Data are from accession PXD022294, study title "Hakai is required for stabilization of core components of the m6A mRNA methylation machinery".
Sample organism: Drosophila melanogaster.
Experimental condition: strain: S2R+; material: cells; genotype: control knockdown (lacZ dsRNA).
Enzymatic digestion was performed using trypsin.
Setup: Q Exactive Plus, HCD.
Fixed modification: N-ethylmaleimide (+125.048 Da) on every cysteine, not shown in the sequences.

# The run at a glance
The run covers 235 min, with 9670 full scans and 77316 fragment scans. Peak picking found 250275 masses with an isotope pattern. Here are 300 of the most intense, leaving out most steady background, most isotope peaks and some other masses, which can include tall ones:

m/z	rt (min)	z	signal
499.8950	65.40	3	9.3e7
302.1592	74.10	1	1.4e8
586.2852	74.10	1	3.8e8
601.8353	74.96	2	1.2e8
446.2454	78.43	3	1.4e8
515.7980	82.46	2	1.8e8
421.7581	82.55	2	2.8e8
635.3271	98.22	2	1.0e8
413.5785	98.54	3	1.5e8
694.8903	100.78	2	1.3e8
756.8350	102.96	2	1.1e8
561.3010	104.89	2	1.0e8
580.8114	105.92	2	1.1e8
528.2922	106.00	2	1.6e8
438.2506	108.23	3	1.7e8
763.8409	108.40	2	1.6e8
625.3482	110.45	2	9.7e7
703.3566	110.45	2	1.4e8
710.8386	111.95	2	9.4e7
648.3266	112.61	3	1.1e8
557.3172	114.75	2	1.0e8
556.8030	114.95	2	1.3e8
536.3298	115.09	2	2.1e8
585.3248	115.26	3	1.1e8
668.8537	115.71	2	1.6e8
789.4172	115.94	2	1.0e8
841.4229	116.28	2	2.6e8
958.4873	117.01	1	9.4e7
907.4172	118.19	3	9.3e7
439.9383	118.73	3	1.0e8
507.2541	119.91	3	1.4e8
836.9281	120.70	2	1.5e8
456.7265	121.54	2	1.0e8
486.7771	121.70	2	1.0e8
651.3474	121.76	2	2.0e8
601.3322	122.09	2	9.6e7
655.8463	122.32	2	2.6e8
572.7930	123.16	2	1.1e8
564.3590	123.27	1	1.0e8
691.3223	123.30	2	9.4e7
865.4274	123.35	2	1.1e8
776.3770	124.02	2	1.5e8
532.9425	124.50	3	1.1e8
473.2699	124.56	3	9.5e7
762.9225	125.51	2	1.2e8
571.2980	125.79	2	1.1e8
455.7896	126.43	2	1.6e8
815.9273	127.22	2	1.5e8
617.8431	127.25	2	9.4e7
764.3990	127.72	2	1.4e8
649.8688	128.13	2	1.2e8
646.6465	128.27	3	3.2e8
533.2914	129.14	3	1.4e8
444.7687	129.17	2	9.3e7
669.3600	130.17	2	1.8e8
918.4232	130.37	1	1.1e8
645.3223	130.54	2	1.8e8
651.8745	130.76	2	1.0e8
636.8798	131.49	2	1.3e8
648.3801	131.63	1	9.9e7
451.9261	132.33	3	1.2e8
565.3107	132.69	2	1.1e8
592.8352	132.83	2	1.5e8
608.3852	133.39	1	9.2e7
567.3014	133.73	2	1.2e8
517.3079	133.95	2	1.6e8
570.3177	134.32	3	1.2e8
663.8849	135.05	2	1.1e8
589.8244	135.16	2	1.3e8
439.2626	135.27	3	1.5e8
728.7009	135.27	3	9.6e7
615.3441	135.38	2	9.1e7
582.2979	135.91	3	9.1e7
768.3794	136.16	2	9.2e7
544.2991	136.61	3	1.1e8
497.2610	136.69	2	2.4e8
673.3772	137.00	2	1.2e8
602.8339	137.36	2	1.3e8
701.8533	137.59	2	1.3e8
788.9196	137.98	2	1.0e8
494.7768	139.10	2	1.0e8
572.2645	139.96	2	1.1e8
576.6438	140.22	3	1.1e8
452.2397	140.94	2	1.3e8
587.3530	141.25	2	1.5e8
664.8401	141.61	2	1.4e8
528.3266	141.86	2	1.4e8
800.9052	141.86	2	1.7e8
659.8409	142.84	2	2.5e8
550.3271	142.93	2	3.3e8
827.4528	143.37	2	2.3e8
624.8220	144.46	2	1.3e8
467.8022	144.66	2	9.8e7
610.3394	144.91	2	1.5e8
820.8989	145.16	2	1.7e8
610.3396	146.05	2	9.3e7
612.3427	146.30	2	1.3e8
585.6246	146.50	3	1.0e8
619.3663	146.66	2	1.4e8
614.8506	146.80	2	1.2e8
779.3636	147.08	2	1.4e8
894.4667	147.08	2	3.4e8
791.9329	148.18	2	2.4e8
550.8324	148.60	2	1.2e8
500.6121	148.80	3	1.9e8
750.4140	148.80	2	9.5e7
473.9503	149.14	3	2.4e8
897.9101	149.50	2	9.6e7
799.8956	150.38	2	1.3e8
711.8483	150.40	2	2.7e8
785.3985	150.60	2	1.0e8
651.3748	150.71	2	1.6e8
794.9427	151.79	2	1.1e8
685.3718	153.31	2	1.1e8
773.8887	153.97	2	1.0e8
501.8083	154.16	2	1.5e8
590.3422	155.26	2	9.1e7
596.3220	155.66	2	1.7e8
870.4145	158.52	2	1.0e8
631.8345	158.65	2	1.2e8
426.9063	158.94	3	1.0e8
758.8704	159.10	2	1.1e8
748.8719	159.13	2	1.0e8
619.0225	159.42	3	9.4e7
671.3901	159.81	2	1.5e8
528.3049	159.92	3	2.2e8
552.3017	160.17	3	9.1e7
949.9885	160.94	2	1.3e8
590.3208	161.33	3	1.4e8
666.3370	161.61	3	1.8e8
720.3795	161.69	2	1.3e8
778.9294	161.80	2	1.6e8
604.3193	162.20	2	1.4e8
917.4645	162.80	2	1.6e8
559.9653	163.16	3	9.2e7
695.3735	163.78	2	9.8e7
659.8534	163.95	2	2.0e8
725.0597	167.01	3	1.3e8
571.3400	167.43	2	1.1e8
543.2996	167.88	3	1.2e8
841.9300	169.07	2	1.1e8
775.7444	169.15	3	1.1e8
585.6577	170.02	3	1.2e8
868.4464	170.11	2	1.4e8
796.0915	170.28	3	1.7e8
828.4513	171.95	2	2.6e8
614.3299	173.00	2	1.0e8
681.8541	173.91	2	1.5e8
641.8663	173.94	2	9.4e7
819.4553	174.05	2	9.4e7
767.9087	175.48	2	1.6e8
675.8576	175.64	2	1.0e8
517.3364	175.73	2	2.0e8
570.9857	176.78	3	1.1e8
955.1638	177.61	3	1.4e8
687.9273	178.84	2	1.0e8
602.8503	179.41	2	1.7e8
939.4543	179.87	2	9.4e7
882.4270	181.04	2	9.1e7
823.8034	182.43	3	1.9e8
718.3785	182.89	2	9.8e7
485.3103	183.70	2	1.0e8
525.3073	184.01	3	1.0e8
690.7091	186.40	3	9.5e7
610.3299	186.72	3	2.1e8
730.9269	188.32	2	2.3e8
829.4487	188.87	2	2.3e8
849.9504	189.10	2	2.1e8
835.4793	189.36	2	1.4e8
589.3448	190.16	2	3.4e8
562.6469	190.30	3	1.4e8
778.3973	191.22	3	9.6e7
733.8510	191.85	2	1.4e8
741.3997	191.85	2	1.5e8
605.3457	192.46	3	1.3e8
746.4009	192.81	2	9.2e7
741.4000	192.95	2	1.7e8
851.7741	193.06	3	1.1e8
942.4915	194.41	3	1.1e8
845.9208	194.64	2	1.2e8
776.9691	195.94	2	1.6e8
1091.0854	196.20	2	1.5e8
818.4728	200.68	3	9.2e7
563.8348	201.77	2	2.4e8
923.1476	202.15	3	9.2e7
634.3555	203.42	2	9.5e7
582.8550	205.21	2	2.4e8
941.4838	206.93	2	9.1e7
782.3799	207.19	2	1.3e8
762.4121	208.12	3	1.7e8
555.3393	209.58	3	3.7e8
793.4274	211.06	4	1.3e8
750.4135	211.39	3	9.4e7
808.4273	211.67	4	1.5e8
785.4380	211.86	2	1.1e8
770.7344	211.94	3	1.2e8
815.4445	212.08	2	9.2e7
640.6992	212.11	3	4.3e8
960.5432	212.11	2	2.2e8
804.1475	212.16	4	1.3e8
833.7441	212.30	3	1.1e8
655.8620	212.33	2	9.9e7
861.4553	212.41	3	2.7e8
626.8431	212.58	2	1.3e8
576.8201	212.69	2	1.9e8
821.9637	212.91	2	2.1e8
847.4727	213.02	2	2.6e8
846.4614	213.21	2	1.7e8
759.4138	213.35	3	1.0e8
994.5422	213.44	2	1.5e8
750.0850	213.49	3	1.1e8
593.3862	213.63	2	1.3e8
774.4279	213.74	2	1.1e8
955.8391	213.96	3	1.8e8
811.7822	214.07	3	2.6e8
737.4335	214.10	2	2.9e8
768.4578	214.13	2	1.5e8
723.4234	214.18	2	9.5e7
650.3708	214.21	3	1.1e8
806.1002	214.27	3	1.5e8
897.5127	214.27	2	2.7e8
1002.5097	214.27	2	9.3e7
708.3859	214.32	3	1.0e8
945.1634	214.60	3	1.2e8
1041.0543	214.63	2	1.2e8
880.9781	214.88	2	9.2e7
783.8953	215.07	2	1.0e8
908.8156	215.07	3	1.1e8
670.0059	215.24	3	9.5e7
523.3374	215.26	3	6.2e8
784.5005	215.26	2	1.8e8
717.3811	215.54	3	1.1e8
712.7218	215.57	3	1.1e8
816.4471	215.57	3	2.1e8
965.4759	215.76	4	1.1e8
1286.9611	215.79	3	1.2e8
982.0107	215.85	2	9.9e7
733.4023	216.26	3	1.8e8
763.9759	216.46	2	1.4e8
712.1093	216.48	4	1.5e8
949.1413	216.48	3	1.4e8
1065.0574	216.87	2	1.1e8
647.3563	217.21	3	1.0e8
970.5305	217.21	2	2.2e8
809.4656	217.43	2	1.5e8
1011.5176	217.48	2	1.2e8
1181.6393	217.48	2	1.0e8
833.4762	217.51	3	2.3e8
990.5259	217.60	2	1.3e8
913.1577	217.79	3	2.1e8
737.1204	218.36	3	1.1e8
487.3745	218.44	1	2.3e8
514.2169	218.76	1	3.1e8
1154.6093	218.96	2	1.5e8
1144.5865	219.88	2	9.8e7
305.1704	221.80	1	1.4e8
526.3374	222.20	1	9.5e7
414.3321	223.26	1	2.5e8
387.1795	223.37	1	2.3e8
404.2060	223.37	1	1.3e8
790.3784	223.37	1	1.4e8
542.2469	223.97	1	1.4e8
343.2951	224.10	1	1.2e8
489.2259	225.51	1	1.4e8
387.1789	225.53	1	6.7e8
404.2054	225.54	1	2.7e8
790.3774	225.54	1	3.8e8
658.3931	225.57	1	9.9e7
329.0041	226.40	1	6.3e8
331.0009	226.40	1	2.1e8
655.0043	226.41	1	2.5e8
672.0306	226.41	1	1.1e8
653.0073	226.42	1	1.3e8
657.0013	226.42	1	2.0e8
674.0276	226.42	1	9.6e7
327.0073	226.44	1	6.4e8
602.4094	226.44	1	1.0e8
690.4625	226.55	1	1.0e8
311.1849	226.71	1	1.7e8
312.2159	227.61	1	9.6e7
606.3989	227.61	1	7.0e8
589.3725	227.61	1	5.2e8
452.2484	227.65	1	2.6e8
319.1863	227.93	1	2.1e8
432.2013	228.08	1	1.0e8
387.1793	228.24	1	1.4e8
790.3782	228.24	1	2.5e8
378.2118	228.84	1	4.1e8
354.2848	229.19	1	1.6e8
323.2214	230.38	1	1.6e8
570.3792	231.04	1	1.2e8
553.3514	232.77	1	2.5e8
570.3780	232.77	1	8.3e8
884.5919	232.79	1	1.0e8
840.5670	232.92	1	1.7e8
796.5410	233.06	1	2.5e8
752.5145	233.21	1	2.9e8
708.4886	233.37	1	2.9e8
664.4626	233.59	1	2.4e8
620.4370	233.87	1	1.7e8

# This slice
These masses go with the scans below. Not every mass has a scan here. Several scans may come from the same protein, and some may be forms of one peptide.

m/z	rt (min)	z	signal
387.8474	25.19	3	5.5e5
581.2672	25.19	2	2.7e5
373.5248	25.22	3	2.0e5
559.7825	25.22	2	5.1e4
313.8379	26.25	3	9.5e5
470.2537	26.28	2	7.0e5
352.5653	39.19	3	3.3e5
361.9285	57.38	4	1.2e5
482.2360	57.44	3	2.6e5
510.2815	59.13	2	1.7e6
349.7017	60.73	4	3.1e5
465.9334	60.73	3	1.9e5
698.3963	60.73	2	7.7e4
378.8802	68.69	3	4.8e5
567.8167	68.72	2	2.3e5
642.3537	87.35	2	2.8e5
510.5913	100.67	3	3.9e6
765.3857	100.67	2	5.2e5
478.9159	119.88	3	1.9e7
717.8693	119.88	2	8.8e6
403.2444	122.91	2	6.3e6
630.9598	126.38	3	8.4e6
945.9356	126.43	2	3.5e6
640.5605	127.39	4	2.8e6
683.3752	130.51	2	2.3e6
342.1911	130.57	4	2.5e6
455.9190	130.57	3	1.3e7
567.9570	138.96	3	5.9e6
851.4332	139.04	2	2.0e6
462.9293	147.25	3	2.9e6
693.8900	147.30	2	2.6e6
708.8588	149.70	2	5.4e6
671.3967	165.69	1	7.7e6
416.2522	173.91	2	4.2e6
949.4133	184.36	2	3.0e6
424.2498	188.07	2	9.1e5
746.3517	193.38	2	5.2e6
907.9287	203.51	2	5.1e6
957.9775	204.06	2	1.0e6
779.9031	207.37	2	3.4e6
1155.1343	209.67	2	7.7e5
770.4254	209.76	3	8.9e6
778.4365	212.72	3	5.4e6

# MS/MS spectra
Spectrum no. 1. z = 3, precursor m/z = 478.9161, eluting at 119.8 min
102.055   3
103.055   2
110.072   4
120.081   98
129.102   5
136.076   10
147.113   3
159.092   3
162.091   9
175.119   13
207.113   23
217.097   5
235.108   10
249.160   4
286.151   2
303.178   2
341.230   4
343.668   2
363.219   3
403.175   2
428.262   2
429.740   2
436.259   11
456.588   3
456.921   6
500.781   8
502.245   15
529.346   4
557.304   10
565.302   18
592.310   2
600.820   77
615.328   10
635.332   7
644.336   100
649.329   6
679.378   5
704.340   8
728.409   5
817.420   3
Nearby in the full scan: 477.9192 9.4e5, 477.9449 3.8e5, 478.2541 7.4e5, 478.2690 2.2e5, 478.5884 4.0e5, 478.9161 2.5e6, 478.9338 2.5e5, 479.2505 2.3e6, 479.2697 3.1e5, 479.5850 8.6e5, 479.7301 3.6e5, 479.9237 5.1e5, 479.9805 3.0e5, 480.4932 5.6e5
Peak annotations: y1 +R 175.119, y2 +Q 303.178, y4 +LI 529.346, y7++ +ARD 436.259, y8++ +E 500.781, y9++ +E 565.302, y10++ +A 600.820, y11++ +S 644.336, b2 +FS 235.108, y2-NH3 286.151, y10-NH3++ 592.310, y11-H2O++ 635.332, b2-H2O 217.097, a2 207.113, Imm-E 102.055, Imm-F 120.081
Proposed sequence: FSAEEARDLIQR
How sure: almost certain, 99%

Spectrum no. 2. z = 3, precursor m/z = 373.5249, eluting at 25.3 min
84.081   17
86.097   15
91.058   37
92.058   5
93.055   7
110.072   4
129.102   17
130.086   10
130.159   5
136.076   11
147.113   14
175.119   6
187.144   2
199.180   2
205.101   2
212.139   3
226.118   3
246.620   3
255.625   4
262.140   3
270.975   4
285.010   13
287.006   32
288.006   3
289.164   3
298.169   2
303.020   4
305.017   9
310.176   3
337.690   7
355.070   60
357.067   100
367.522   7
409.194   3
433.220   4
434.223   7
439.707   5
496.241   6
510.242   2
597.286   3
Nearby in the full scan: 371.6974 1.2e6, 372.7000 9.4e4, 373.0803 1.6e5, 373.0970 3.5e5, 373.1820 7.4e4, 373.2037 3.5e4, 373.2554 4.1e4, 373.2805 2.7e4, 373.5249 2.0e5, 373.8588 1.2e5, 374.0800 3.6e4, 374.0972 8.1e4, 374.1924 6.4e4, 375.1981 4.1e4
Peak annotations: y1 +K 147.113, y2 +D 262.140, y4 +AY 496.241, b3 +DRH 409.194, b3++ 205.101, b4 +T 510.242, b4++ 255.625, y1-H2O 129.102, y1-NH3 130.086, b4-H2O++ 246.620, parent-H2O+++ 367.522, Imm-K-NH3 84.081, Imm-L/I 86.097, Imm-H 110.072, Imm-Y 136.076
Proposed sequence: DRHTLAYDK
How sure: almost certain, 99%

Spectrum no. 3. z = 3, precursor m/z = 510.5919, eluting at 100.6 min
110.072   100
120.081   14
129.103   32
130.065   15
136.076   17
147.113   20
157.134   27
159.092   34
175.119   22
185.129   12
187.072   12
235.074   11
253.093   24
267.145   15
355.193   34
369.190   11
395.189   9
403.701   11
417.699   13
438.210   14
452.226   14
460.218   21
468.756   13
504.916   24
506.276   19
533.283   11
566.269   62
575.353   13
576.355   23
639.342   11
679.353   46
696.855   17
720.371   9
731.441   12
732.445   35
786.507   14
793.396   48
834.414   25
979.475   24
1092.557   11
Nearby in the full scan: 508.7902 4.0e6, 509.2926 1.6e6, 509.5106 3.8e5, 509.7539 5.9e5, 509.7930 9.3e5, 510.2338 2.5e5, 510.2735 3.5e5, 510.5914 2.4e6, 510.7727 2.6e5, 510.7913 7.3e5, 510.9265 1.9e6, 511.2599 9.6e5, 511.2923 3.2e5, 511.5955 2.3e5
Peak annotations: y1 +R 175.119, y3 +NY 452.226, y4 +N 566.269, y5 +L 679.353, y6 +N 793.396, y7 +W 979.475, y8 +L 1092.557, y10++ +GK 639.342, y11++ +D 696.855, b2 +HD 253.093, b4 +GK 438.210, b6++ +LW 369.190, b5-H2O 533.283, b5-H2O++ 267.145, b7-NH3++ 417.699, parent-NH3+++ 504.916, Imm-H 110.072, Imm-Y 136.076, Imm-W 159.092
Proposed sequence: HDGKLWNLNNYR
How sure: almost certain, 99%

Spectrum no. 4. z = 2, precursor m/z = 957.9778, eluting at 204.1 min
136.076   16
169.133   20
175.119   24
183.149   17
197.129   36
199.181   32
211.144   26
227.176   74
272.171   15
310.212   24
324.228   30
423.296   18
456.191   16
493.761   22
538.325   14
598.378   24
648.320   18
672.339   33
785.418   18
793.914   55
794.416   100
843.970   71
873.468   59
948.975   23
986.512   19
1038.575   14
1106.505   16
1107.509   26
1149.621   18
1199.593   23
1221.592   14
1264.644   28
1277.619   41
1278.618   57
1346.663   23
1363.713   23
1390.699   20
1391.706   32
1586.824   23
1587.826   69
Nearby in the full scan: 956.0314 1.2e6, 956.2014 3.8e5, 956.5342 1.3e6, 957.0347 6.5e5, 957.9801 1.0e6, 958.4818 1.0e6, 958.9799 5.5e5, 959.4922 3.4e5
Peak annotations: y1 +R 175.119, y2 +P 272.171, y5 +RGI 598.378, y8 +SWD 986.512, y8++ 493.761, y11++ +LED 672.339, b2-H2O 197.129, b3-H2O 310.212, parent-H2O++ 948.975
Proposed sequence: LTLEDLEDSWDRGIPR
How sure: highly likely, 90%

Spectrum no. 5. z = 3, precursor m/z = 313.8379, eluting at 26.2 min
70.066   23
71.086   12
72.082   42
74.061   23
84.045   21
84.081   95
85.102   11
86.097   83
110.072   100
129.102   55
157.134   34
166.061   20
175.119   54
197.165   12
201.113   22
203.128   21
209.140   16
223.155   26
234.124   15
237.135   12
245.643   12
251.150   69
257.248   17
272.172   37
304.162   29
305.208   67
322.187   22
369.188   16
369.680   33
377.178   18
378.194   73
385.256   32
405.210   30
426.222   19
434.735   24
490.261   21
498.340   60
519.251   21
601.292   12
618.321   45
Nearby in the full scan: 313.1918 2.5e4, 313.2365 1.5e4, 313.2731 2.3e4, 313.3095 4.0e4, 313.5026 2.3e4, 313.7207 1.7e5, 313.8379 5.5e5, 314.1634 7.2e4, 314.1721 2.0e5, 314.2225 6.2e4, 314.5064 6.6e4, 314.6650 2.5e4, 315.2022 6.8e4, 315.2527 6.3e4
Peak annotations: y1 +R 175.119, y2 +E 304.162, y3 +T 405.210, y4 +N 519.251, y5 +V 618.321, y6++ +H 378.194, y7++ +L 434.735, b3 +ALH 322.187, y5-NH3 601.292, y6-H2O++ 369.188, y6-NH3++ 369.680, y7-NH3++ 426.222, a2 157.134, int. HV-CO 209.140, int. LH-CO 223.155, int. HV 237.135, int. LH 251.150, Imm-V 72.082, Imm-T 74.061, Imm-E-H2O 84.045, Imm-L/I 86.097, Imm-H 110.072
Proposed sequence: ALHVNTER
How sure: almost certain, 99%

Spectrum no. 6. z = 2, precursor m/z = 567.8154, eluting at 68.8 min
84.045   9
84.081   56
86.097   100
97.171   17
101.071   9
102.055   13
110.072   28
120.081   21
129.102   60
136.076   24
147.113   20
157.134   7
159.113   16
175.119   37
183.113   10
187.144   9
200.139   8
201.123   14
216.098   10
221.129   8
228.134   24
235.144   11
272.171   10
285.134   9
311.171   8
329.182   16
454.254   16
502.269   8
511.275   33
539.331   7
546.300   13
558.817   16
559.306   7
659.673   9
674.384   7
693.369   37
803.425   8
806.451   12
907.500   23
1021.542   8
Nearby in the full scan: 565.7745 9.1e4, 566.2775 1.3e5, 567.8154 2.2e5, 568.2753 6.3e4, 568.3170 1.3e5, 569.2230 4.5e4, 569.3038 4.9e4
Peak annotations: y1 +R 175.119, y4 +QKD 546.300, y5 +F 693.369, y6 +L 806.451, y7 +T 907.500, y7++ 454.254, y8 +N 1021.542, y8++ 511.275, b2 +IN 228.134, b3 +T 329.182, y8-H2O++ 502.269, b3-H2O 311.171, a2 200.139, parent-H2O++ 558.817, parent-NH3++ 559.306, int. NT 216.098, Imm-Q-NH3 84.045, Imm-K-NH3 84.081, Imm-L/I 86.097, Imm-Q 101.071, Imm-F 120.081
Proposed sequence: INTLFQKDR
How sure: almost certain, 99%

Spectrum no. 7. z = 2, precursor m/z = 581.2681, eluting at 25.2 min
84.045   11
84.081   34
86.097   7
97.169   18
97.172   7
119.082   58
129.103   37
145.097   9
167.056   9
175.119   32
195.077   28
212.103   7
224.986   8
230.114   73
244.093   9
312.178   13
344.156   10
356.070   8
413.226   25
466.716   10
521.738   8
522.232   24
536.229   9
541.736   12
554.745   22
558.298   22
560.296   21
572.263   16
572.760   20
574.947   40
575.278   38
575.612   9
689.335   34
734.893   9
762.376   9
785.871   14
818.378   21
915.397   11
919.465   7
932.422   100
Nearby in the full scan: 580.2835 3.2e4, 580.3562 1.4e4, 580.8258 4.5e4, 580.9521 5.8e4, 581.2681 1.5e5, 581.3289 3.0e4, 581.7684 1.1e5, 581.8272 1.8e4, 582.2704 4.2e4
Peak annotations: y1 +R 175.119, y2 +H 312.178, y3 +T 413.226, y4 +F 560.296, y5 +E 689.335, y6 +E 818.378, y7 +N 932.422, y7++ 466.716, b2 +TQ 230.114, b3 +N 344.156, y7-NH3 915.397, y8-H2O++ 521.738, y8-NH3++ 522.232, b2-H2O 212.103, parent-H2O++ 572.263, parent-NH3++ 572.760, int. NE 244.093, Imm-E-H2O 84.045
Proposed sequence: TQNEEFTHR
How sure: almost certain, 99%

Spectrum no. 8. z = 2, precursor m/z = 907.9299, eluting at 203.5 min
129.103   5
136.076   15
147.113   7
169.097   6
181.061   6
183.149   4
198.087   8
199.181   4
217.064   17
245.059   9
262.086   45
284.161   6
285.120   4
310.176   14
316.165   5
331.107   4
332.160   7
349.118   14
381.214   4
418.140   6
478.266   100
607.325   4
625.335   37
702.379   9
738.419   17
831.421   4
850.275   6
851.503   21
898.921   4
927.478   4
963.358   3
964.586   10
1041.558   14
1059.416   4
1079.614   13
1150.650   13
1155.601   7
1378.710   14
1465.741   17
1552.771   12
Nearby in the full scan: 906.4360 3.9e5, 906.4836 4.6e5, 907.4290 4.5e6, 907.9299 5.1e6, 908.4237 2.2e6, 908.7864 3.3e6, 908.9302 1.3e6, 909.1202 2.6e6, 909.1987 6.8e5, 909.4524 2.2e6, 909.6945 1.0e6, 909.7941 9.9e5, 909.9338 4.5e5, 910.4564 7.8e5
Peak annotations: y1 +K 147.113, y2 +Y 310.176, y3 +A 381.214, y4 +P 478.266, y5 +F 625.335, y6 +L 738.419, y7 +L 851.503, y8 +I 964.586, y9 +D 1079.614, y10 +A 1150.650, y11 +C 1378.710, y12 +S 1465.741, y13 +S 1552.771, b2 +M[+15.9949]N 262.086, b3 +S 349.118, b7 850.275, b8 +I 963.358, y1-H2O 129.103, b2-CH4SO 198.087, b2-NH3 245.059, b3-CH4SO 285.120, b3-H2O 331.107, b4-H2O 418.140, b9-NH3 1059.416, parent-NH3++ 898.921, int. PA 169.097, int. FPA 316.165, int. PAY 332.160, Imm-Y 136.076
Proposed sequence: M[+15.9949]NSSCADILLFPAYK at M+1
How sure: almost certain, 99%

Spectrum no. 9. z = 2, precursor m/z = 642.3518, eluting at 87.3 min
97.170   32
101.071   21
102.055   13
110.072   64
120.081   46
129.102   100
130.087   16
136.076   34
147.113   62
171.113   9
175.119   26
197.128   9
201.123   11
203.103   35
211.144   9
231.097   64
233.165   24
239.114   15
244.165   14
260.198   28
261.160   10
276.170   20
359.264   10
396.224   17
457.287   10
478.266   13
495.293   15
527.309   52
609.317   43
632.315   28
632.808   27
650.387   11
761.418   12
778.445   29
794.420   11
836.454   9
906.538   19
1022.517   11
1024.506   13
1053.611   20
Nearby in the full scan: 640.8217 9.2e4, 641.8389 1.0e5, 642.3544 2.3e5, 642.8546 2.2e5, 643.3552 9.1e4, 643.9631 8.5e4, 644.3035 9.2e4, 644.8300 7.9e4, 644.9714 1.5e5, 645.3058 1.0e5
Peak annotations: y1 +K 147.113, y2 +L 260.198, y3 +V 359.264, y5 +YQ 650.387, y6 +Q 778.445, y7 +K 906.538, y8 +F 1053.611, y8++ 527.309, b2 +TE 231.097, b8 1024.506, y1-H2O 129.102, y1-NH3 130.087, y6-NH3 761.418, a2 203.103, int. FK 276.170, Imm-Q 101.071, Imm-E 102.055, Imm-F 120.081, Imm-Y 136.076
Proposed sequence: TEFKQYQVLK
How sure: almost certain, 99%

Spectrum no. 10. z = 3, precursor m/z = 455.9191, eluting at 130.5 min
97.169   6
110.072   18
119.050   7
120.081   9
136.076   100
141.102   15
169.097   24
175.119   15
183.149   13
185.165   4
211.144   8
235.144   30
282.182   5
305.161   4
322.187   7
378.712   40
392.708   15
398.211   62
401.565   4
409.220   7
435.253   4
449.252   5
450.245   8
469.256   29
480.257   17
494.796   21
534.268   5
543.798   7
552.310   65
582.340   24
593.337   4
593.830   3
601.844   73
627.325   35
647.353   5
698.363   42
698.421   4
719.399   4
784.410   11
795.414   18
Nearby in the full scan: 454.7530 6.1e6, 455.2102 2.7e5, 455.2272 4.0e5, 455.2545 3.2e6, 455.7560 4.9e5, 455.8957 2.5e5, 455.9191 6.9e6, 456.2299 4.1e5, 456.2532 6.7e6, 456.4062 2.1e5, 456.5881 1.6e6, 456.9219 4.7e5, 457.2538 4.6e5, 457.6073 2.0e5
Peak annotations: y1 +R 175.119, y2 +F 322.187, y3 +F 469.256, y4 +L 582.340, y5 +H 719.399, y7++ +RI 494.796, y8++ +D 552.310, y9++ +V 601.844, y9+++ 401.565, b4 534.268, b5 +I 647.353, b6 +H 784.410, b6++ 392.708, b7++ +L 449.252, y2-NH3 305.161, y8-NH3++ 543.798, a2 235.144, parent-NH3+++ 450.245, Imm-H 110.072, Imm-F 120.081, Imm-Y 136.076
Proposed sequence: YVDRIHLFFR
How sure: almost certain, 99%
Probably co-isolated: LPAFAFSR (2+), giving b2 211.144, b3 282.182, y3 409.220, y4 480.257, y5 627.325, y6 698.363, y7 795.414

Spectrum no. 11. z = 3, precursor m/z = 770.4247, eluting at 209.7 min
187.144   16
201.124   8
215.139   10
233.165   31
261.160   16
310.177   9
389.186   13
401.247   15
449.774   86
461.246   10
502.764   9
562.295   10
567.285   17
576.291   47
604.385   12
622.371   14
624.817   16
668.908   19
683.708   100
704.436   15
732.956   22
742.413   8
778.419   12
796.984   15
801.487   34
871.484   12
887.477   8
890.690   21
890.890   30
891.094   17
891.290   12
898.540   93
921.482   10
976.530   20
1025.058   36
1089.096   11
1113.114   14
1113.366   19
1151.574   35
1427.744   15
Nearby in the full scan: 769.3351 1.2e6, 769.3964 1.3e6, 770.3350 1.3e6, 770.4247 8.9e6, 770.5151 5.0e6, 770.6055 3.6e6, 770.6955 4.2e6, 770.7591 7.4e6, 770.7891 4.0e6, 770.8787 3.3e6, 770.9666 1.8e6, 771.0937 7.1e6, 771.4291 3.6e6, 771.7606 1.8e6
Peak annotations: y2 +YK 310.177, y6 704.436, y7 +P 801.487, y7++ 401.247, y8 +P 898.540, y8++ 449.774, y13 1427.744, y14++ +K 778.419, y17++ +PWI 976.530, y18++ +P 1025.058, y18+++ 683.708, b2 +LF 261.160, a2 233.165, int. PPWIK 622.371
Proposed sequence: LFPPWIKPSDTEPPPLLAYK
How sure: highly likely, 90%

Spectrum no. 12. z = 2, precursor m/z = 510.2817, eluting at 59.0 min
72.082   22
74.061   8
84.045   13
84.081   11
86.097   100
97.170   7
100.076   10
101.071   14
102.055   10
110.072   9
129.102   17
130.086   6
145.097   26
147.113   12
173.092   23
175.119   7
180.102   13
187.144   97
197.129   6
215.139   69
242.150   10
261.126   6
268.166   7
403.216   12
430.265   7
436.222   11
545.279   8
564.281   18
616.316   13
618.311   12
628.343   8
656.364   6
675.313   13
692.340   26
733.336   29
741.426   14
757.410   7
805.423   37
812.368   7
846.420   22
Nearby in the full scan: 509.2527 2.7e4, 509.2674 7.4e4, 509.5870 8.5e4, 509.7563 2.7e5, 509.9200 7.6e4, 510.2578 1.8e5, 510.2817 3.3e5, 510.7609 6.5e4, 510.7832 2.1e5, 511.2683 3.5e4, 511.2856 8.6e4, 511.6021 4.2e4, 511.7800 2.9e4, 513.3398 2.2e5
Peak annotations: y1 +K 147.113, y4 +AM[+15.9949]A 436.222, y5 +Q 564.281, y6 +Q 692.340, y7 +I 805.423, y7++ 403.216, b2 +TL 215.139, y1-H2O 129.102, y1-NH3 130.086, y6-CH4SO 628.343, y6-NH3 675.313, y7-CH4SO 741.426, b2-H2O 197.129, a1 74.061, a2 187.144, int. IQ 242.150, Imm-Q-NH3 84.045, Imm-K-NH3 84.081, Imm-L/I 86.097, Imm-Q 101.071
Proposed sequence: TLIQQAM[+15.9949]AK
How sure: almost certain, 99%

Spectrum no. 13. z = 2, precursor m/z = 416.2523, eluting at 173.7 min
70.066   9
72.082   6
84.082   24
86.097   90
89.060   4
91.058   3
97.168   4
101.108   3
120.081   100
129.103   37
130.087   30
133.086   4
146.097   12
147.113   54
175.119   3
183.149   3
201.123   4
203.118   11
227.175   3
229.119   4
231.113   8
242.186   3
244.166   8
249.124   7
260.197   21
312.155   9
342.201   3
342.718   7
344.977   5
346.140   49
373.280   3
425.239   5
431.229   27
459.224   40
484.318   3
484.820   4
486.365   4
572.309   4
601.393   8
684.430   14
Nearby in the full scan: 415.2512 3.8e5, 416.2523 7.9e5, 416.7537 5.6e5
Peak annotations: no ion series assigned
Proposed sequence: no reliable match

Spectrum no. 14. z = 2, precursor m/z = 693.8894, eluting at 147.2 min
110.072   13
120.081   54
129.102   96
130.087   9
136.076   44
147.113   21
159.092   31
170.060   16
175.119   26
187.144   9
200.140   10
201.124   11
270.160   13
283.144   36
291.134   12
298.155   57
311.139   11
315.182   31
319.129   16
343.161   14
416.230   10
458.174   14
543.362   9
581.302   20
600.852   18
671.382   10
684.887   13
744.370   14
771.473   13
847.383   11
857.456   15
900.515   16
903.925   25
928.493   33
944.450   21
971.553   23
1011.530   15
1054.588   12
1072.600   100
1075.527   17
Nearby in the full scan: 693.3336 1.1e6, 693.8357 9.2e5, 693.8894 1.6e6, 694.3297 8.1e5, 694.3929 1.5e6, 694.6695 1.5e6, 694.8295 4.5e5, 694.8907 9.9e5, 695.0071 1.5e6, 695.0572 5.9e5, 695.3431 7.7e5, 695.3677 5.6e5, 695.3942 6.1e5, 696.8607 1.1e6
Peak annotations: y1 +R 175.119, y5 543.362, y7 +EV 771.473, y8 +E 900.515, y9 +A 971.553, y10 +T 1072.600, y11++ +K 600.852, b2 +WK 315.182, b3 +T 416.230, y10-H2O 1054.588, b2-NH3 298.155, parent-H2O++ 684.887, Imm-W 159.092
Proposed sequence: WKTAEEVAALIR
How sure: almost certain, 99%

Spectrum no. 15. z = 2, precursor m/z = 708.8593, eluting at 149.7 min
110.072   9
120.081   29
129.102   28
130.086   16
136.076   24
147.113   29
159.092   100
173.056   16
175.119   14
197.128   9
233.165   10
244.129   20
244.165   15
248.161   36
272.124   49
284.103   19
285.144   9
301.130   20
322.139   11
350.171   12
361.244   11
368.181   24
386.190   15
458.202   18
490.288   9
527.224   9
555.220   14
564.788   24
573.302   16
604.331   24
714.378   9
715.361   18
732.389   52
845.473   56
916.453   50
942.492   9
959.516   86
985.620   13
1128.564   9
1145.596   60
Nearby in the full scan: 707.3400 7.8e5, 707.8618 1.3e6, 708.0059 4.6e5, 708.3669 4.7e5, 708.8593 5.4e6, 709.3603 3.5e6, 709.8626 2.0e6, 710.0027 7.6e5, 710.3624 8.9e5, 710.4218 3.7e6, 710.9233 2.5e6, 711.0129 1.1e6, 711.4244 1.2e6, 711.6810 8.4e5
Peak annotations: y1 +K 147.113, y2 +T 248.161, y3 +I 361.244, y4 +E 490.288, y5 +N 604.331, y6 +Q 732.389, y7 +L 845.473, y8 +N 959.516, y9 +W 1145.596, y9++ 573.302, b2 +DG 173.056, b3 +V 272.124, b4 +W 458.202, y1-H2O 129.102, y1-NH3 130.086, y6-H2O 714.378, y6-NH3 715.361, y8-NH3 942.492, y9-NH3 1128.564, y9-NH3++ 564.788, b5-NH3 555.220, a3 244.129, int. WN 301.130, Imm-W 159.092
Proposed sequence: DGVWNLQNEITK
How sure: almost certain, 99%

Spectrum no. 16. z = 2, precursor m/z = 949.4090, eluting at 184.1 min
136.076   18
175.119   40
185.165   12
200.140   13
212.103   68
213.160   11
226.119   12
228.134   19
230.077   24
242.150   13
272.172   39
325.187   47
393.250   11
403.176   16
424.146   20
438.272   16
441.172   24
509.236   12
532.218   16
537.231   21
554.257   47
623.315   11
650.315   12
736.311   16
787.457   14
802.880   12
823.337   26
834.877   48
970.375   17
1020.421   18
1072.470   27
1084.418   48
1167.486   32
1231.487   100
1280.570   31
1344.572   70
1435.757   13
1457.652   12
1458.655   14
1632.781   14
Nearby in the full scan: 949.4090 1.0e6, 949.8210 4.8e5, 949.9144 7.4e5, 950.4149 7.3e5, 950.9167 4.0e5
Peak annotations: y1 +R 175.119, y2 +C 403.176, y3 +E 532.218, y5 +GF 736.311, y6 +S 823.337, y7 +M[+15.9949] 970.375, y8 +N 1084.418, y9 +F 1231.487, y10 +L 1344.572, y11 +L 1457.652, y13++ +PN 834.877, b2 +DN 230.077, b4 +PN 441.172, b5 +L 554.257, y8-CH4SO 1020.421, y9-CH4SO 1167.486, y10-CH4SO 1280.570, y13-CH4SO++ 802.880, b4-NH3 424.146, b5-NH3 537.231, b6-NH3 650.315, int. NL-CO 200.140, int. NP 212.103, int. NL 228.134, int. PNL 325.187, int. PNLL 438.272, y11 13C 1458.655
Proposed sequence: DNPNLLFNM[+15.9949]SGFECR
How sure: highly likely, 90%

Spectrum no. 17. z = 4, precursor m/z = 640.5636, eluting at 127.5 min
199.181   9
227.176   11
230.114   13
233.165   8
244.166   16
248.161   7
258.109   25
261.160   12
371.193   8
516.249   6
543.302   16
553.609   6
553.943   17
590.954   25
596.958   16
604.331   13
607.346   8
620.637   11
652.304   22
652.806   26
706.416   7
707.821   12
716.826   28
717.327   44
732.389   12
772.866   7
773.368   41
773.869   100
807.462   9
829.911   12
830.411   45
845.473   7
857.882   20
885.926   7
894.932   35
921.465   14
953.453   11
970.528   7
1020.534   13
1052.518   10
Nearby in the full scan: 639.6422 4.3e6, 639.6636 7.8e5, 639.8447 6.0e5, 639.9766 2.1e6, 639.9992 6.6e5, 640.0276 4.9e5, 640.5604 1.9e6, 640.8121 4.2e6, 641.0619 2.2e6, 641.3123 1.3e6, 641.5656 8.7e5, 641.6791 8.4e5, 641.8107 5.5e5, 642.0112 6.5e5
Compared with scan 15, this peptide measures about 1142.52 Da heavier. The peaks in common include scan 15's y2, y5, y6 and y7.
Peak annotations: y2 +TK 248.161, y5 +NEI 604.331, y6 +Q 732.389, y7 +L 845.473, b2 +TQ 230.114, b12++ 707.821, b14++ +WN 857.882
Proposed sequence: TQNEEFTHRDGVWNLQNEITK
How sure: highly likely, 90%
Probably co-isolated: FNNDKNLTYTVSYIPK (3+), giving y2 244.166, y5 607.346, y6 706.416, y7 807.462, y8 970.528

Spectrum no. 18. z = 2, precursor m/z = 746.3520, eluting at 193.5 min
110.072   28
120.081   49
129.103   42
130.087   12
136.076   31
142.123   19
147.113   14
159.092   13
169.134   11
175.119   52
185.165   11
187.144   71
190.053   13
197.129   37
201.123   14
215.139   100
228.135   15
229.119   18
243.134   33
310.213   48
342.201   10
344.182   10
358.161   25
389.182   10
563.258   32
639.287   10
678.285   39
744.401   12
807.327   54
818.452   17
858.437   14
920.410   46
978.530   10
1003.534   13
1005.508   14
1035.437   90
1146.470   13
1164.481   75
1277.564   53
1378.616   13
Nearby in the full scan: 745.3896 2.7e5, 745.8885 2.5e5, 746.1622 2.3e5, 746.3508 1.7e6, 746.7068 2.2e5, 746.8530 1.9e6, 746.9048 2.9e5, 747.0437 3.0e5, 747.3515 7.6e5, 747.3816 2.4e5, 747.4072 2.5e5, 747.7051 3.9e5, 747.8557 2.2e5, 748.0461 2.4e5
Peak annotations: y1 +R 175.119, y4 +SWD 563.258, y5 +D 678.285, y6 +E 807.327, y7 +L 920.410, y8 +D 1035.437, y9 +E 1164.481, y10 +L 1277.564, y10++ 639.287, y11 +T 1378.616, b2 +LT 215.139, y9-H2O 1146.470, b2-H2O 197.129, b3-H2O 310.213, a2 187.144, int. DL-CO 201.123, int. DL 229.119, int. LE 243.134, int. TLE 344.182, int. LED 358.161, Imm-W 159.092
Proposed sequence: LTLEDLEDSWDR
How sure: almost certain, 99%

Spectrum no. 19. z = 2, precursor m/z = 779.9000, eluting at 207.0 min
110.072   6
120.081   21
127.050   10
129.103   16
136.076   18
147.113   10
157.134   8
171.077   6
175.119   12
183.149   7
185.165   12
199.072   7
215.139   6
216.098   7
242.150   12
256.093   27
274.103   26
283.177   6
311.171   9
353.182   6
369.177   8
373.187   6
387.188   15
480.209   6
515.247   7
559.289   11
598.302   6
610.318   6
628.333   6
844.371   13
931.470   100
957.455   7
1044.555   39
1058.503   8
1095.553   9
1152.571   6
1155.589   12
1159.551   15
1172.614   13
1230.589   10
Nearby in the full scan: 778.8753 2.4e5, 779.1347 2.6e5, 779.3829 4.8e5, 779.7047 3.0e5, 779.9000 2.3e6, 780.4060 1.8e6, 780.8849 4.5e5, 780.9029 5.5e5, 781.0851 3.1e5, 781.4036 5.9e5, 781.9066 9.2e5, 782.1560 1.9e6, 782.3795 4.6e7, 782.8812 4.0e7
Peak annotations: y1 +K 147.113, y4 +ACL 559.289, y7 +PFQ 931.470, y8 +L 1044.555, y9 +Q 1172.614, b3 +GSE 274.103, b4 +L 387.188, b5 +Q 515.247, b6 +L 628.333, y1-H2O 129.103, y9-NH3 1155.589, b2-H2O 127.050, b3-H2O 256.093, b4-H2O 369.177, b6-H2O 610.318, int. LQ 242.150, int. PFQ 373.187, Imm-F 120.081
Proposed sequence: GSELQLPFQACLK
How sure: almost certain, 99%

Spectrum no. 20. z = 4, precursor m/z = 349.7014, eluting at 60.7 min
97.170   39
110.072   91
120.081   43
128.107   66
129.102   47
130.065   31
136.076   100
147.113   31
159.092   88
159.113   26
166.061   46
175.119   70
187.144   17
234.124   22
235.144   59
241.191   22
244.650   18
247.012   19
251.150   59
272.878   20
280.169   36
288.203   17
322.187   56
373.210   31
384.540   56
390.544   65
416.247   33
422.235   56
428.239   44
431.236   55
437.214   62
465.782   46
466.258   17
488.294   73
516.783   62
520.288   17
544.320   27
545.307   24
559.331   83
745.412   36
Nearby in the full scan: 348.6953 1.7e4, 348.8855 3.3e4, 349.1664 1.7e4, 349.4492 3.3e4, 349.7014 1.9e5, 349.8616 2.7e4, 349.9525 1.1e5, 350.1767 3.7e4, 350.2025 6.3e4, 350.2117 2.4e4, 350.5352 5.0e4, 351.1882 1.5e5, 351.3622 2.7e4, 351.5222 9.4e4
Peak annotations: y1 +R 175.119, y4 +GQK 488.294, y4++ 244.650, y5 +A 559.331, y5++ 280.169, y6 +W 745.412, y6++ 373.210, y8++ +SV 466.258, y9++ +T 516.783, y10+++ +H 390.544, y11+++ +I 428.239, Imm-H 110.072, Imm-W 159.092
Proposed sequence: IIHTSVWAGQKR
How sure: almost certain, 99%

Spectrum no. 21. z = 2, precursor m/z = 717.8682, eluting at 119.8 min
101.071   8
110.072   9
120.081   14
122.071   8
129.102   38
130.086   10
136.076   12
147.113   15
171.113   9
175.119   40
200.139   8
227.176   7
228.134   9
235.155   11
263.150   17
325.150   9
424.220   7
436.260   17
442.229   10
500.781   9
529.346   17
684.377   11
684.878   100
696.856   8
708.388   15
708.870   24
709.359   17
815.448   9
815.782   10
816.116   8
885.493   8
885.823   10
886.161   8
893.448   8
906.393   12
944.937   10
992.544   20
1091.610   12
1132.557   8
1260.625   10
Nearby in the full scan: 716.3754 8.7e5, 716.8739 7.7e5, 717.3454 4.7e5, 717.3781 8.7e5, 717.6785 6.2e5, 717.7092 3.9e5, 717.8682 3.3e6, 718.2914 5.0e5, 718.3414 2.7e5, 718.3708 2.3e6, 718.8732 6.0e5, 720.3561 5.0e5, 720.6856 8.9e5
Same neutral mass as scan 1, at another charge and at about the same time. The peaks in common include that scan's y1, y4, y7++ and y8++.
Peak annotations: y1 +R 175.119, y4 +LIQ 529.346, y7++ +ARD 436.260, y8++ +E 500.781, b8 906.393, b10 +LI 1132.557, b11 +Q 1260.625, parent-H2O++ 708.870, parent-NH3++ 709.359, Imm-Q 101.071, Imm-F 120.081
Proposed sequence: FSAEEARDLIQR
How sure: highly likely, 90%

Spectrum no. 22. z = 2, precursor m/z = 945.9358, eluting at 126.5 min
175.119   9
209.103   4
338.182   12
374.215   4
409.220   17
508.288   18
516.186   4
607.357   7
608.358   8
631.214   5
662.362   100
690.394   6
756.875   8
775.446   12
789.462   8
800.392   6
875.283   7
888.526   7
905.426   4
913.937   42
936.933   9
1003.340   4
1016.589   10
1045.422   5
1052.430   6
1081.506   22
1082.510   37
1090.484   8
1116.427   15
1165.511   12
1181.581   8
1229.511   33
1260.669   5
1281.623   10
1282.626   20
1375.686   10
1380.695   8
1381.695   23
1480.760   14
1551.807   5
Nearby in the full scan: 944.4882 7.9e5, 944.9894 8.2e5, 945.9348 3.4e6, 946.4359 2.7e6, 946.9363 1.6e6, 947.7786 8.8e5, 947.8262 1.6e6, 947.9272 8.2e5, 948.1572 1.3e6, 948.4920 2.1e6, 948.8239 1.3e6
Peak annotations: y1 +R 175.119, y2 +Y 338.182, y5 +PNL 662.362, y6 +I 775.446, y7 +L 888.526, y8 +Q 1016.589, y10 +ED 1260.669, y11 +D 1375.686, y12++ +H 756.875, y13++ +S 800.392, b5 516.186, b6 +D 631.214, b8 +ED 875.283, b9 +Q 1003.340, b10 +L 1116.427, b11 +I 1229.511, b10-CH4SO 1052.430, b11-CH4SO 1165.511, parent-CH4SO++ 913.937, parent-H2O++ 936.933
Proposed sequence: SGM[+15.9949]SHDEDQLIPNLYR
How sure: almost certain, 99%

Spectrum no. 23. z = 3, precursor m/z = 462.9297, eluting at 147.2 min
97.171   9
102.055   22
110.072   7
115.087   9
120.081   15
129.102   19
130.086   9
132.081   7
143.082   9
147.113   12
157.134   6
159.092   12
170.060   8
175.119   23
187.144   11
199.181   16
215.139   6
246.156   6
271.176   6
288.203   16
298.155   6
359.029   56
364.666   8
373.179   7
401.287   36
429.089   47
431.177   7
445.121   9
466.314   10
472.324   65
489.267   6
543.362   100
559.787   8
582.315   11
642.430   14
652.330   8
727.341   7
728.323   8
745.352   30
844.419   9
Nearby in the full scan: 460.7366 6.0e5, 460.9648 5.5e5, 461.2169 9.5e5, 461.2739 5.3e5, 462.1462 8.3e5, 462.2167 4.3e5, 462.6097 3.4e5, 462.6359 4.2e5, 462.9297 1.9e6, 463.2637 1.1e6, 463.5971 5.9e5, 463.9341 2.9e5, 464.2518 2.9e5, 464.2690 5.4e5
Peak annotations: y1 +R 175.119, y2 +I 288.203, y3 +L 401.287, y4 +A 472.324, y5 +A 543.362, y6 +V 642.430, b6 745.352, b6++ 373.179, b7 +V 844.419, y2-NH3 271.176, b2-NH3 298.155, b6-H2O 727.341, b6-NH3 728.323, b6-NH3++ 364.666, int. AA-CO 115.087, int. AA 143.082, int. TAEE 431.177, Imm-E 102.055, Imm-W 159.092
Proposed sequence: WKTAEEVAALIR
How sure: almost certain, 99%

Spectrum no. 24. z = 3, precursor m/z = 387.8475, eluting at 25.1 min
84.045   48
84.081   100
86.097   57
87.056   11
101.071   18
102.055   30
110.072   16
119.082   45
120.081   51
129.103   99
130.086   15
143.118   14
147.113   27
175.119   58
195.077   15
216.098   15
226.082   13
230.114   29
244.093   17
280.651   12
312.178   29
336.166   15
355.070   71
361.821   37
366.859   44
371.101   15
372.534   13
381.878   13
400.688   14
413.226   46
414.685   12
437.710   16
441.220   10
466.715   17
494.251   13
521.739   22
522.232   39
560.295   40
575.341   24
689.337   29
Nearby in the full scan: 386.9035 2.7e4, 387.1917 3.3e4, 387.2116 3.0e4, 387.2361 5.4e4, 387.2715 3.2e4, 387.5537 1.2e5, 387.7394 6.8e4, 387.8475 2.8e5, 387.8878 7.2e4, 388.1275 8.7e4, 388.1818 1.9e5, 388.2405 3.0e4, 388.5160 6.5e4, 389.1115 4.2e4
Same neutral mass as scan 7, in a different charge state and at about the same time. The peaks in common include scan 7's b2, y1, y2, y3, y4, y5 and y7++.
Peak annotations: y1 +R 175.119, y2 +H 312.178, y3 +T 413.226, y4 +F 560.295, y4++ 280.651, y5 +E 689.337, y7++ +NE 466.715, b2 +TQ 230.114, y5-H2O++ 336.166, y6-H2O++ 400.688, y8-H2O++ 521.739, y8-NH3++ 522.232, Imm-E-H2O 84.045, Imm-N 87.056, Imm-Q 101.071, Imm-E 102.055, Imm-H 110.072, Imm-F 120.081
Proposed sequence: TQNEEFTHR
How sure: almost certain, 99%

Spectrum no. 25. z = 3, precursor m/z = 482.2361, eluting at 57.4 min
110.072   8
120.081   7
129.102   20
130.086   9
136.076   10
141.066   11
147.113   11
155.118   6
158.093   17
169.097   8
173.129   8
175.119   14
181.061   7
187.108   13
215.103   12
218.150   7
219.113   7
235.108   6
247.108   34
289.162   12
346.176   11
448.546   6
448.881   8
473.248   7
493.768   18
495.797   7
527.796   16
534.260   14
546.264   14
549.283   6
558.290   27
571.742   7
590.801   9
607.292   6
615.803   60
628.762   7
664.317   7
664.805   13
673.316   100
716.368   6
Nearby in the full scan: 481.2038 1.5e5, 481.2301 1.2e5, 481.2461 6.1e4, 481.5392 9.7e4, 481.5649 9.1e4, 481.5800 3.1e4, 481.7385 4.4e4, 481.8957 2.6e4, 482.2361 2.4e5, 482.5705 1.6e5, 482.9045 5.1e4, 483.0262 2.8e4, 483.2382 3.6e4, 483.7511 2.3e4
Peak annotations: y1 +R 175.119, y2 +N 289.162, y8++ 493.768, y9++ +E 558.290, y10++ +D 615.803, y11++ +D 673.316, b2 +VD 215.103, y1-NH3 158.093, y9-H2O++ 549.283, y10-NH3++ 607.292, y11-H2O++ 664.317, y11-NH3++ 664.805, a2 187.108, Imm-H 110.072, Imm-F 120.081
Proposed sequence: VDDESLGRFHNR
How sure: almost certain, 99%

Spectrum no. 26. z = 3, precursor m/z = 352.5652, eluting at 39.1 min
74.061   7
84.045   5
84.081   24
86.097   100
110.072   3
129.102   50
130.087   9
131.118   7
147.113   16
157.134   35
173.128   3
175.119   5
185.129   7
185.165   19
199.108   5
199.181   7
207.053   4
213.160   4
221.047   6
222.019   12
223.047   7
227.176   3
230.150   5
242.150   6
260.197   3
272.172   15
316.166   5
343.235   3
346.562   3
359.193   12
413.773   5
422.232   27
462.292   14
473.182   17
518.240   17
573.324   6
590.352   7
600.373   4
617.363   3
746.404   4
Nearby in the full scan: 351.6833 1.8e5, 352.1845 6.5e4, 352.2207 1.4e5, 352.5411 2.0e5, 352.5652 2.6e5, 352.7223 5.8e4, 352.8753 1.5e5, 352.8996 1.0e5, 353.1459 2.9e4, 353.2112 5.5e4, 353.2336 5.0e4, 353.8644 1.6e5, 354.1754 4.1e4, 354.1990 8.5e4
Peak annotations: y1 +K 147.113, y1++ 74.061, y3 +PD 359.193, y5 +LK 600.373, y7++ +II 413.773, b2 +TK 230.150, b3 +I 343.235, y1-H2O 129.102, y1-NH3 130.087, parent-H2O+++ 346.562, Imm-K-NH3 84.081, Imm-L/I 86.097
Proposed sequence: TKIILKPDK
How sure: almost certain, 99%

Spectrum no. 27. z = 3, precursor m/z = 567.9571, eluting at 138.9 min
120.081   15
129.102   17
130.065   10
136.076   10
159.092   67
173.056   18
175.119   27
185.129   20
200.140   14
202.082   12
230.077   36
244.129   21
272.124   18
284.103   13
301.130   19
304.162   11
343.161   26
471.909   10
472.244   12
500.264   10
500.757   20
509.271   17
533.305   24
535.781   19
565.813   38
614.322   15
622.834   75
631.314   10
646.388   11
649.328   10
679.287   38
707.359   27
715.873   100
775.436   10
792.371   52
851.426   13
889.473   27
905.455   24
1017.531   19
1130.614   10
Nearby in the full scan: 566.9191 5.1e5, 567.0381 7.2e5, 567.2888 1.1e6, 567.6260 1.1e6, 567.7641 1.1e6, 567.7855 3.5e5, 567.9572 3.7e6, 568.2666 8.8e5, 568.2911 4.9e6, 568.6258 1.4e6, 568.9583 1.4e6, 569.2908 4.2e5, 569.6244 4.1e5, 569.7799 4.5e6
Against scan 15, this peptide measures about 285.15 Da heavier. The peaks in common include scan 15's b2 and b3. Shifted by that mass: that scan's y2 to 533.305 (y4 here), y3 to 646.388 (y5 here), y4 to 775.436 (y6 here), y5 to 889.473 (y7 here), y6 to 1017.531 (y8 here).
Peak annotations: y1 +R 175.119, y2 +E 304.162, y4 +TK 533.305, y5 +I 646.388, y6 +E 775.436, y7 +N 889.473, y8 +Q 1017.531, y8++ 509.271, y9 +L 1130.614, y9++ 565.813, y10++ +N 622.834, y11++ +W 715.873, b2 +DG 173.056, b3 +V 272.124, y8-H2O++ 500.264, y8-NH3++ 500.757, y10-NH3++ 614.322, y11-NH3++ 707.359, a3 244.129, parent++ 851.426, int. WN 301.130, Imm-W 159.092
Proposed sequence: DGVWNLQNEITKER
How sure: almost certain, 99%

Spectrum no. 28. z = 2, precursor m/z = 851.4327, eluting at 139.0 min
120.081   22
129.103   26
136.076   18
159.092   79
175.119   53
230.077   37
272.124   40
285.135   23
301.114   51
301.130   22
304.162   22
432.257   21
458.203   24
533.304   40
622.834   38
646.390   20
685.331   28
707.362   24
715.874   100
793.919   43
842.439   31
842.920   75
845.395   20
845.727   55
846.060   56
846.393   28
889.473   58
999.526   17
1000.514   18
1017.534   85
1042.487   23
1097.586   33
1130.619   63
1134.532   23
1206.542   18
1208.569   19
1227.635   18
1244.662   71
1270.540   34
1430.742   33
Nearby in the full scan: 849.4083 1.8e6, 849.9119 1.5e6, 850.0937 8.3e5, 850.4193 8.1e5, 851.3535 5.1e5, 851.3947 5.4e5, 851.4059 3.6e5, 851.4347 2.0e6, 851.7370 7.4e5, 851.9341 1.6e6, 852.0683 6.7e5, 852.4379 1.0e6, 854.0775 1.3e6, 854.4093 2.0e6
The same neutral mass as scan 27, at another charge and at about the same time. Shared peaks include that scan's y2, y4, y5, y7, y8, y9, y10++ and y11++.
Peak annotations: y1 +R 175.119, y2 +E 304.162, y3 +K 432.257, y4 +T 533.304, y5 +I 646.390, y7 +NE 889.473, y8 +Q 1017.534, y9 +L 1130.619, y10 +N 1244.662, y10++ 622.834, y11 +W 1430.742, y11++ 715.874, y13++ +GV 793.919, b3 +DGV 272.124, b4 +W 458.203, b6 +NL 685.331, y8-H2O 999.526, y8-NH3 1000.514, y10-NH3 1227.635, y11-NH3++ 707.362, parent-NH3++ 842.920, int. WN 301.130, Imm-W 159.092
Proposed sequence: DGVWNLQNEITKER
How sure: almost certain, 99%

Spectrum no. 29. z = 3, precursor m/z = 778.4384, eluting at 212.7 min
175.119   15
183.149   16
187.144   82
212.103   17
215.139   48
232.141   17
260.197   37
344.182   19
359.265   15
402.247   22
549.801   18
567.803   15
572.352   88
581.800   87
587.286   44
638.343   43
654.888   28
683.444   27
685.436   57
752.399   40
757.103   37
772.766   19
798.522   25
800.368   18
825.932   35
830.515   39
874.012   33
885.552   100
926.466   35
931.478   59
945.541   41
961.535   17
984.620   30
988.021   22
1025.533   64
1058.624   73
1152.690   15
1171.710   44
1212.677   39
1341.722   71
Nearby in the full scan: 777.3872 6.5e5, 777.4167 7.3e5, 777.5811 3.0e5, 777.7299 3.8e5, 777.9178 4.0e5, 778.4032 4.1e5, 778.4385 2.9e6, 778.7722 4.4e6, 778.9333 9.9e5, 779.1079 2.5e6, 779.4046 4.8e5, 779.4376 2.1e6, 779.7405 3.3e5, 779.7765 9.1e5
Peak annotations: y2 +IK 260.197, y3 +V 359.265, y6 +PNI 683.444, y7 +F 830.515, y8 +D 945.541, y9 +L 1058.624, y10 +L 1171.710, y11++ +H 654.888, y15++ 874.012, b5 587.286, b8 +PLE 926.466, b9 +V 1025.533, b10++ +H 581.800, b11++ +L 638.343, b13++ +LD 752.399, b14++ +F 825.932, b16++ +PN 931.478, b17++ +I 988.021, parent-NH3+++ 772.766, int. PN 212.103
Proposed sequence: [+42.0106]-KGMLDPLEVHLLDFPNIVIK
How sure: about even, 55%

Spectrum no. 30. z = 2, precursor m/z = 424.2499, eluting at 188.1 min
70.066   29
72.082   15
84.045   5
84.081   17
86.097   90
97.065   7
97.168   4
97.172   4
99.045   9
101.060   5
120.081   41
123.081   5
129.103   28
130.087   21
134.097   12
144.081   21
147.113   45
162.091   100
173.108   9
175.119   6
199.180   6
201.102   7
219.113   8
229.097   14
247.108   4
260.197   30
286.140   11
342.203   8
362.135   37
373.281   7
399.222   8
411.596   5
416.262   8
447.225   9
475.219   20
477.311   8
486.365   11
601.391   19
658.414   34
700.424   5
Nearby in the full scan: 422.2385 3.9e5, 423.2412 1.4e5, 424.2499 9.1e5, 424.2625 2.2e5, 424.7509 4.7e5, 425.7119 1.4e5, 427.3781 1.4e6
Peak annotations: y1 +K 147.113, y2 +L 260.197, y3 +I 373.281, y4 +L 486.365, y5 +D 601.391, y6 +G 658.414, b2 +[+42.0106]-FG 247.108, b3 +D 362.135, b4 +L 475.219, y1-H2O 129.103, y1-NH3 130.087, b2-H2O 229.097, a1 162.091, a2 219.113, a4 447.225, int. GDL 286.140, int. DLI 342.203, int. GDLI 399.222, Imm-K-NH3 84.081, Imm-L/I 86.097, Imm-F 120.081
Proposed sequence: [+42.0106]-FGDLILK
How sure: highly likely, 90%

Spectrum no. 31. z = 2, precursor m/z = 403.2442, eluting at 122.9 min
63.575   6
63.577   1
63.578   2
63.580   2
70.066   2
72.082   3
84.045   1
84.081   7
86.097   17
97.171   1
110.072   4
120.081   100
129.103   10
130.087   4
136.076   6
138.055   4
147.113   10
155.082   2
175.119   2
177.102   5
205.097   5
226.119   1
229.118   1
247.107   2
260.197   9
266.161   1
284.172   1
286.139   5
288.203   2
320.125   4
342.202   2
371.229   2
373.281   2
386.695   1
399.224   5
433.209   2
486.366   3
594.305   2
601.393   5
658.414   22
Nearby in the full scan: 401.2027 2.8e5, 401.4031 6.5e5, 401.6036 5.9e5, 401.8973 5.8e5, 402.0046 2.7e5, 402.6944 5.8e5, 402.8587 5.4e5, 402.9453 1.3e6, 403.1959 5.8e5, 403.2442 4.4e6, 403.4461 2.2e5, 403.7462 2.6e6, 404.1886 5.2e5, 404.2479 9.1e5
Compared with scan 30, the neutral mass is about 42.01 Da lighter. The peaks in common include scan 30's y1, y2, y3, y4, y5 and y6. Moved by the same mass: scan 30's b2 to 205.097, b3 to 320.125, b4 to 433.209.
Peak annotations: y1 +K 147.113, y2 +L 260.197, y3 +I 373.281, y4 +L 486.366, y5 +D 601.393, y6 +G 658.414, b2 +FG 205.097, b3 +D 320.125, b4 +L 433.209, y1-H2O 129.103, y1-NH3 130.087, a2 177.102, int. DL 229.118, int. GDL 286.139, int. DLI 342.202, int. GDLI 399.224, Imm-K-NH3 84.081, Imm-L/I 86.097, Imm-F 120.081
Proposed sequence: FGDLILK
How sure: more likely than not, 80%
Not ruled out: FGDLLLK (less likely, 20%)

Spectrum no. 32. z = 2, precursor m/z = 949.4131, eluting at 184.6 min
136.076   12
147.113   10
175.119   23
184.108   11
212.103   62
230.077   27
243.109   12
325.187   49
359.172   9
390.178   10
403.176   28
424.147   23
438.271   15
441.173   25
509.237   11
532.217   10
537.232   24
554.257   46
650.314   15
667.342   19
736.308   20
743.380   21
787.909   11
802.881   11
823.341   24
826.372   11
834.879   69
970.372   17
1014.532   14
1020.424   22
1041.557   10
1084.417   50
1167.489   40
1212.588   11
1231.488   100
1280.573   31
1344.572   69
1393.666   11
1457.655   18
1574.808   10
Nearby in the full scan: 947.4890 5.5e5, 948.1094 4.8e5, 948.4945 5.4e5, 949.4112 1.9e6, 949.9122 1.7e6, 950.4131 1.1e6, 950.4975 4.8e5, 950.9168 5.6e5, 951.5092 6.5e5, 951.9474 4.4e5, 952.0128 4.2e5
The same precursor as scan 16 and at about the same time. Shared peaks include scan 16's y5, y6, y7, y8, y9, y10, y11 and y13++.
Peak annotations: y1 +R 175.119, y2 +C 403.176, y3 +E 532.217, y5 +GF 736.308, y6 +S 823.341, y7 +M[+15.9949] 970.372, y8 +N 1084.417, y9 +F 1231.488, y10 +L 1344.572, y11 +L 1457.655, y13++ +PN 834.879, b2 +DN 230.077, b4 +PN 441.173, b5 +L 554.257, b6 +L 667.342, y8-CH4SO 1020.424, y9-CH4SO 1167.489, y10-CH4SO 1280.573, y11-CH4SO 1393.666, y13-CH4SO++ 802.881, y13-NH3++ 826.372, b4-NH3 424.147, b5-NH3 537.232, b6-NH3 650.314, int. NP-CO 184.108, int. NP 212.103, int. PNL 325.187, int. PNLL 438.271
Proposed sequence: DNPNLLFNM[+15.9949]SGFECR
How sure: almost certain, 99%

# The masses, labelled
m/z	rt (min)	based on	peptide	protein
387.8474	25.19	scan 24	TQNEEFTHR	Prp8
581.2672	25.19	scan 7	TQNEEFTHR	Prp8
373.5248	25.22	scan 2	DRHTLAYDK	Prp8
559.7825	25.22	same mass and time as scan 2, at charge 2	DRHTLAYDK	Prp8
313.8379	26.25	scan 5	ALHVNTER	Prp8
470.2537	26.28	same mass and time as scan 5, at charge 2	ALHVNTER	Prp8
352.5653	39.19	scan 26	TKIILKPDK	Prp8
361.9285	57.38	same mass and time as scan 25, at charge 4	VDDESLGRFHNR	Prp8
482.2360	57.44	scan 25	VDDESLGRFHNR	Prp8
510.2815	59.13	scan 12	TLIQQAM[+15.9949]AK	Prp8
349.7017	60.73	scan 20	IIHTSVWAGQKR	Prp8
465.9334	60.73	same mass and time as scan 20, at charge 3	IIHTSVWAGQKR	Prp8
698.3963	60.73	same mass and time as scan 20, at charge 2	IIHTSVWAGQKR	Prp8
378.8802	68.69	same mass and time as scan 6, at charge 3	INTLFQKDR	Prp8
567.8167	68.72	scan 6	INTLFQKDR	Prp8
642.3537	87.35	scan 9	TEFKQYQVLK	Prp8
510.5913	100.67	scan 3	HDGKLWNLNNYR	Prp8
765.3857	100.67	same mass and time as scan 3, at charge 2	HDGKLWNLNNYR	Prp8
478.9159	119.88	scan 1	FSAEEARDLIQR	Prp8
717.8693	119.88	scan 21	FSAEEARDLIQR	Prp8
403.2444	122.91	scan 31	FGDLILK (I or L uncertain)	Prp8
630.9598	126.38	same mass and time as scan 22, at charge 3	SGM[+15.9949]SHDEDQLIPNLYR	Prp8
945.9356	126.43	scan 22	SGM[+15.9949]SHDEDQLIPNLYR	Prp8
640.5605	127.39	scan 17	TQNEEFTHRDGVWNLQNEITK	Prp8
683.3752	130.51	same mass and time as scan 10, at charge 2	YVDRIHLFFR	Prp8
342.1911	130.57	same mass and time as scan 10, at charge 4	YVDRIHLFFR	Prp8
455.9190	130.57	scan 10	YVDRIHLFFR	Prp8
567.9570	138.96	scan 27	DGVWNLQNEITKER	Prp8
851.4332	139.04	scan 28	DGVWNLQNEITKER	Prp8
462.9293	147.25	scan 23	WKTAEEVAALIR	Prp8
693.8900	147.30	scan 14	WKTAEEVAALIR	Prp8
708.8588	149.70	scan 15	DGVWNLQNEITK	Prp8
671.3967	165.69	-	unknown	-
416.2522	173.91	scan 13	unknown	-
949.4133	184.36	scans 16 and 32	DNPNLLFNM[+15.9949]SGFECR	Prp8
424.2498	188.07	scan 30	[+42.0106]-FGDLILK	Prp8
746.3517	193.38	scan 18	LTLEDLEDSWDR	Prp8
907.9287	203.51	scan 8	M[+15.9949]NSSCADILLFPAYK at M+1	Prp8
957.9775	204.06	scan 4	LTLEDLEDSWDRGIPR	Prp8
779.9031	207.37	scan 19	GSELQLPFQACLK	Prp8
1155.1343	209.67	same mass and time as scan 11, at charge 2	LFPPWIKPSDTEPPPLLAYK	Prp8
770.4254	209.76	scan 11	LFPPWIKPSDTEPPPLLAYK	Prp8
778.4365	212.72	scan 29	[+42.0106]-KGMLDPLEVHLLDFPNIVIK (uncertain)	Prp8, if the peptide is right

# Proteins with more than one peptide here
- Scans 1, 2, 3, 4, 5, 6, 7, 8, 9, 10, 11, 12, 14, 15, 16, 17, 18, 19, 20, 21, 22, 23, 24, 25, 26, 27, 28, 30, 31 and 32: 24 peptides of Pre-mRNA-processing-splicing factor 8 (Prp8, A1Z8U0). These scans cover residues 995-1014, 1151-1172, 1241-1255, 1262-1284, 1292-1303, 1415-1430, 1463-1494, 1500-1509, 1520-1531, 1682-1696, 1784-1792, 1881-1892, 1899-1910, 1946-1958, 1962-1968 and 2002-2018 of its 2396 residues. Scan 29 may belong here too.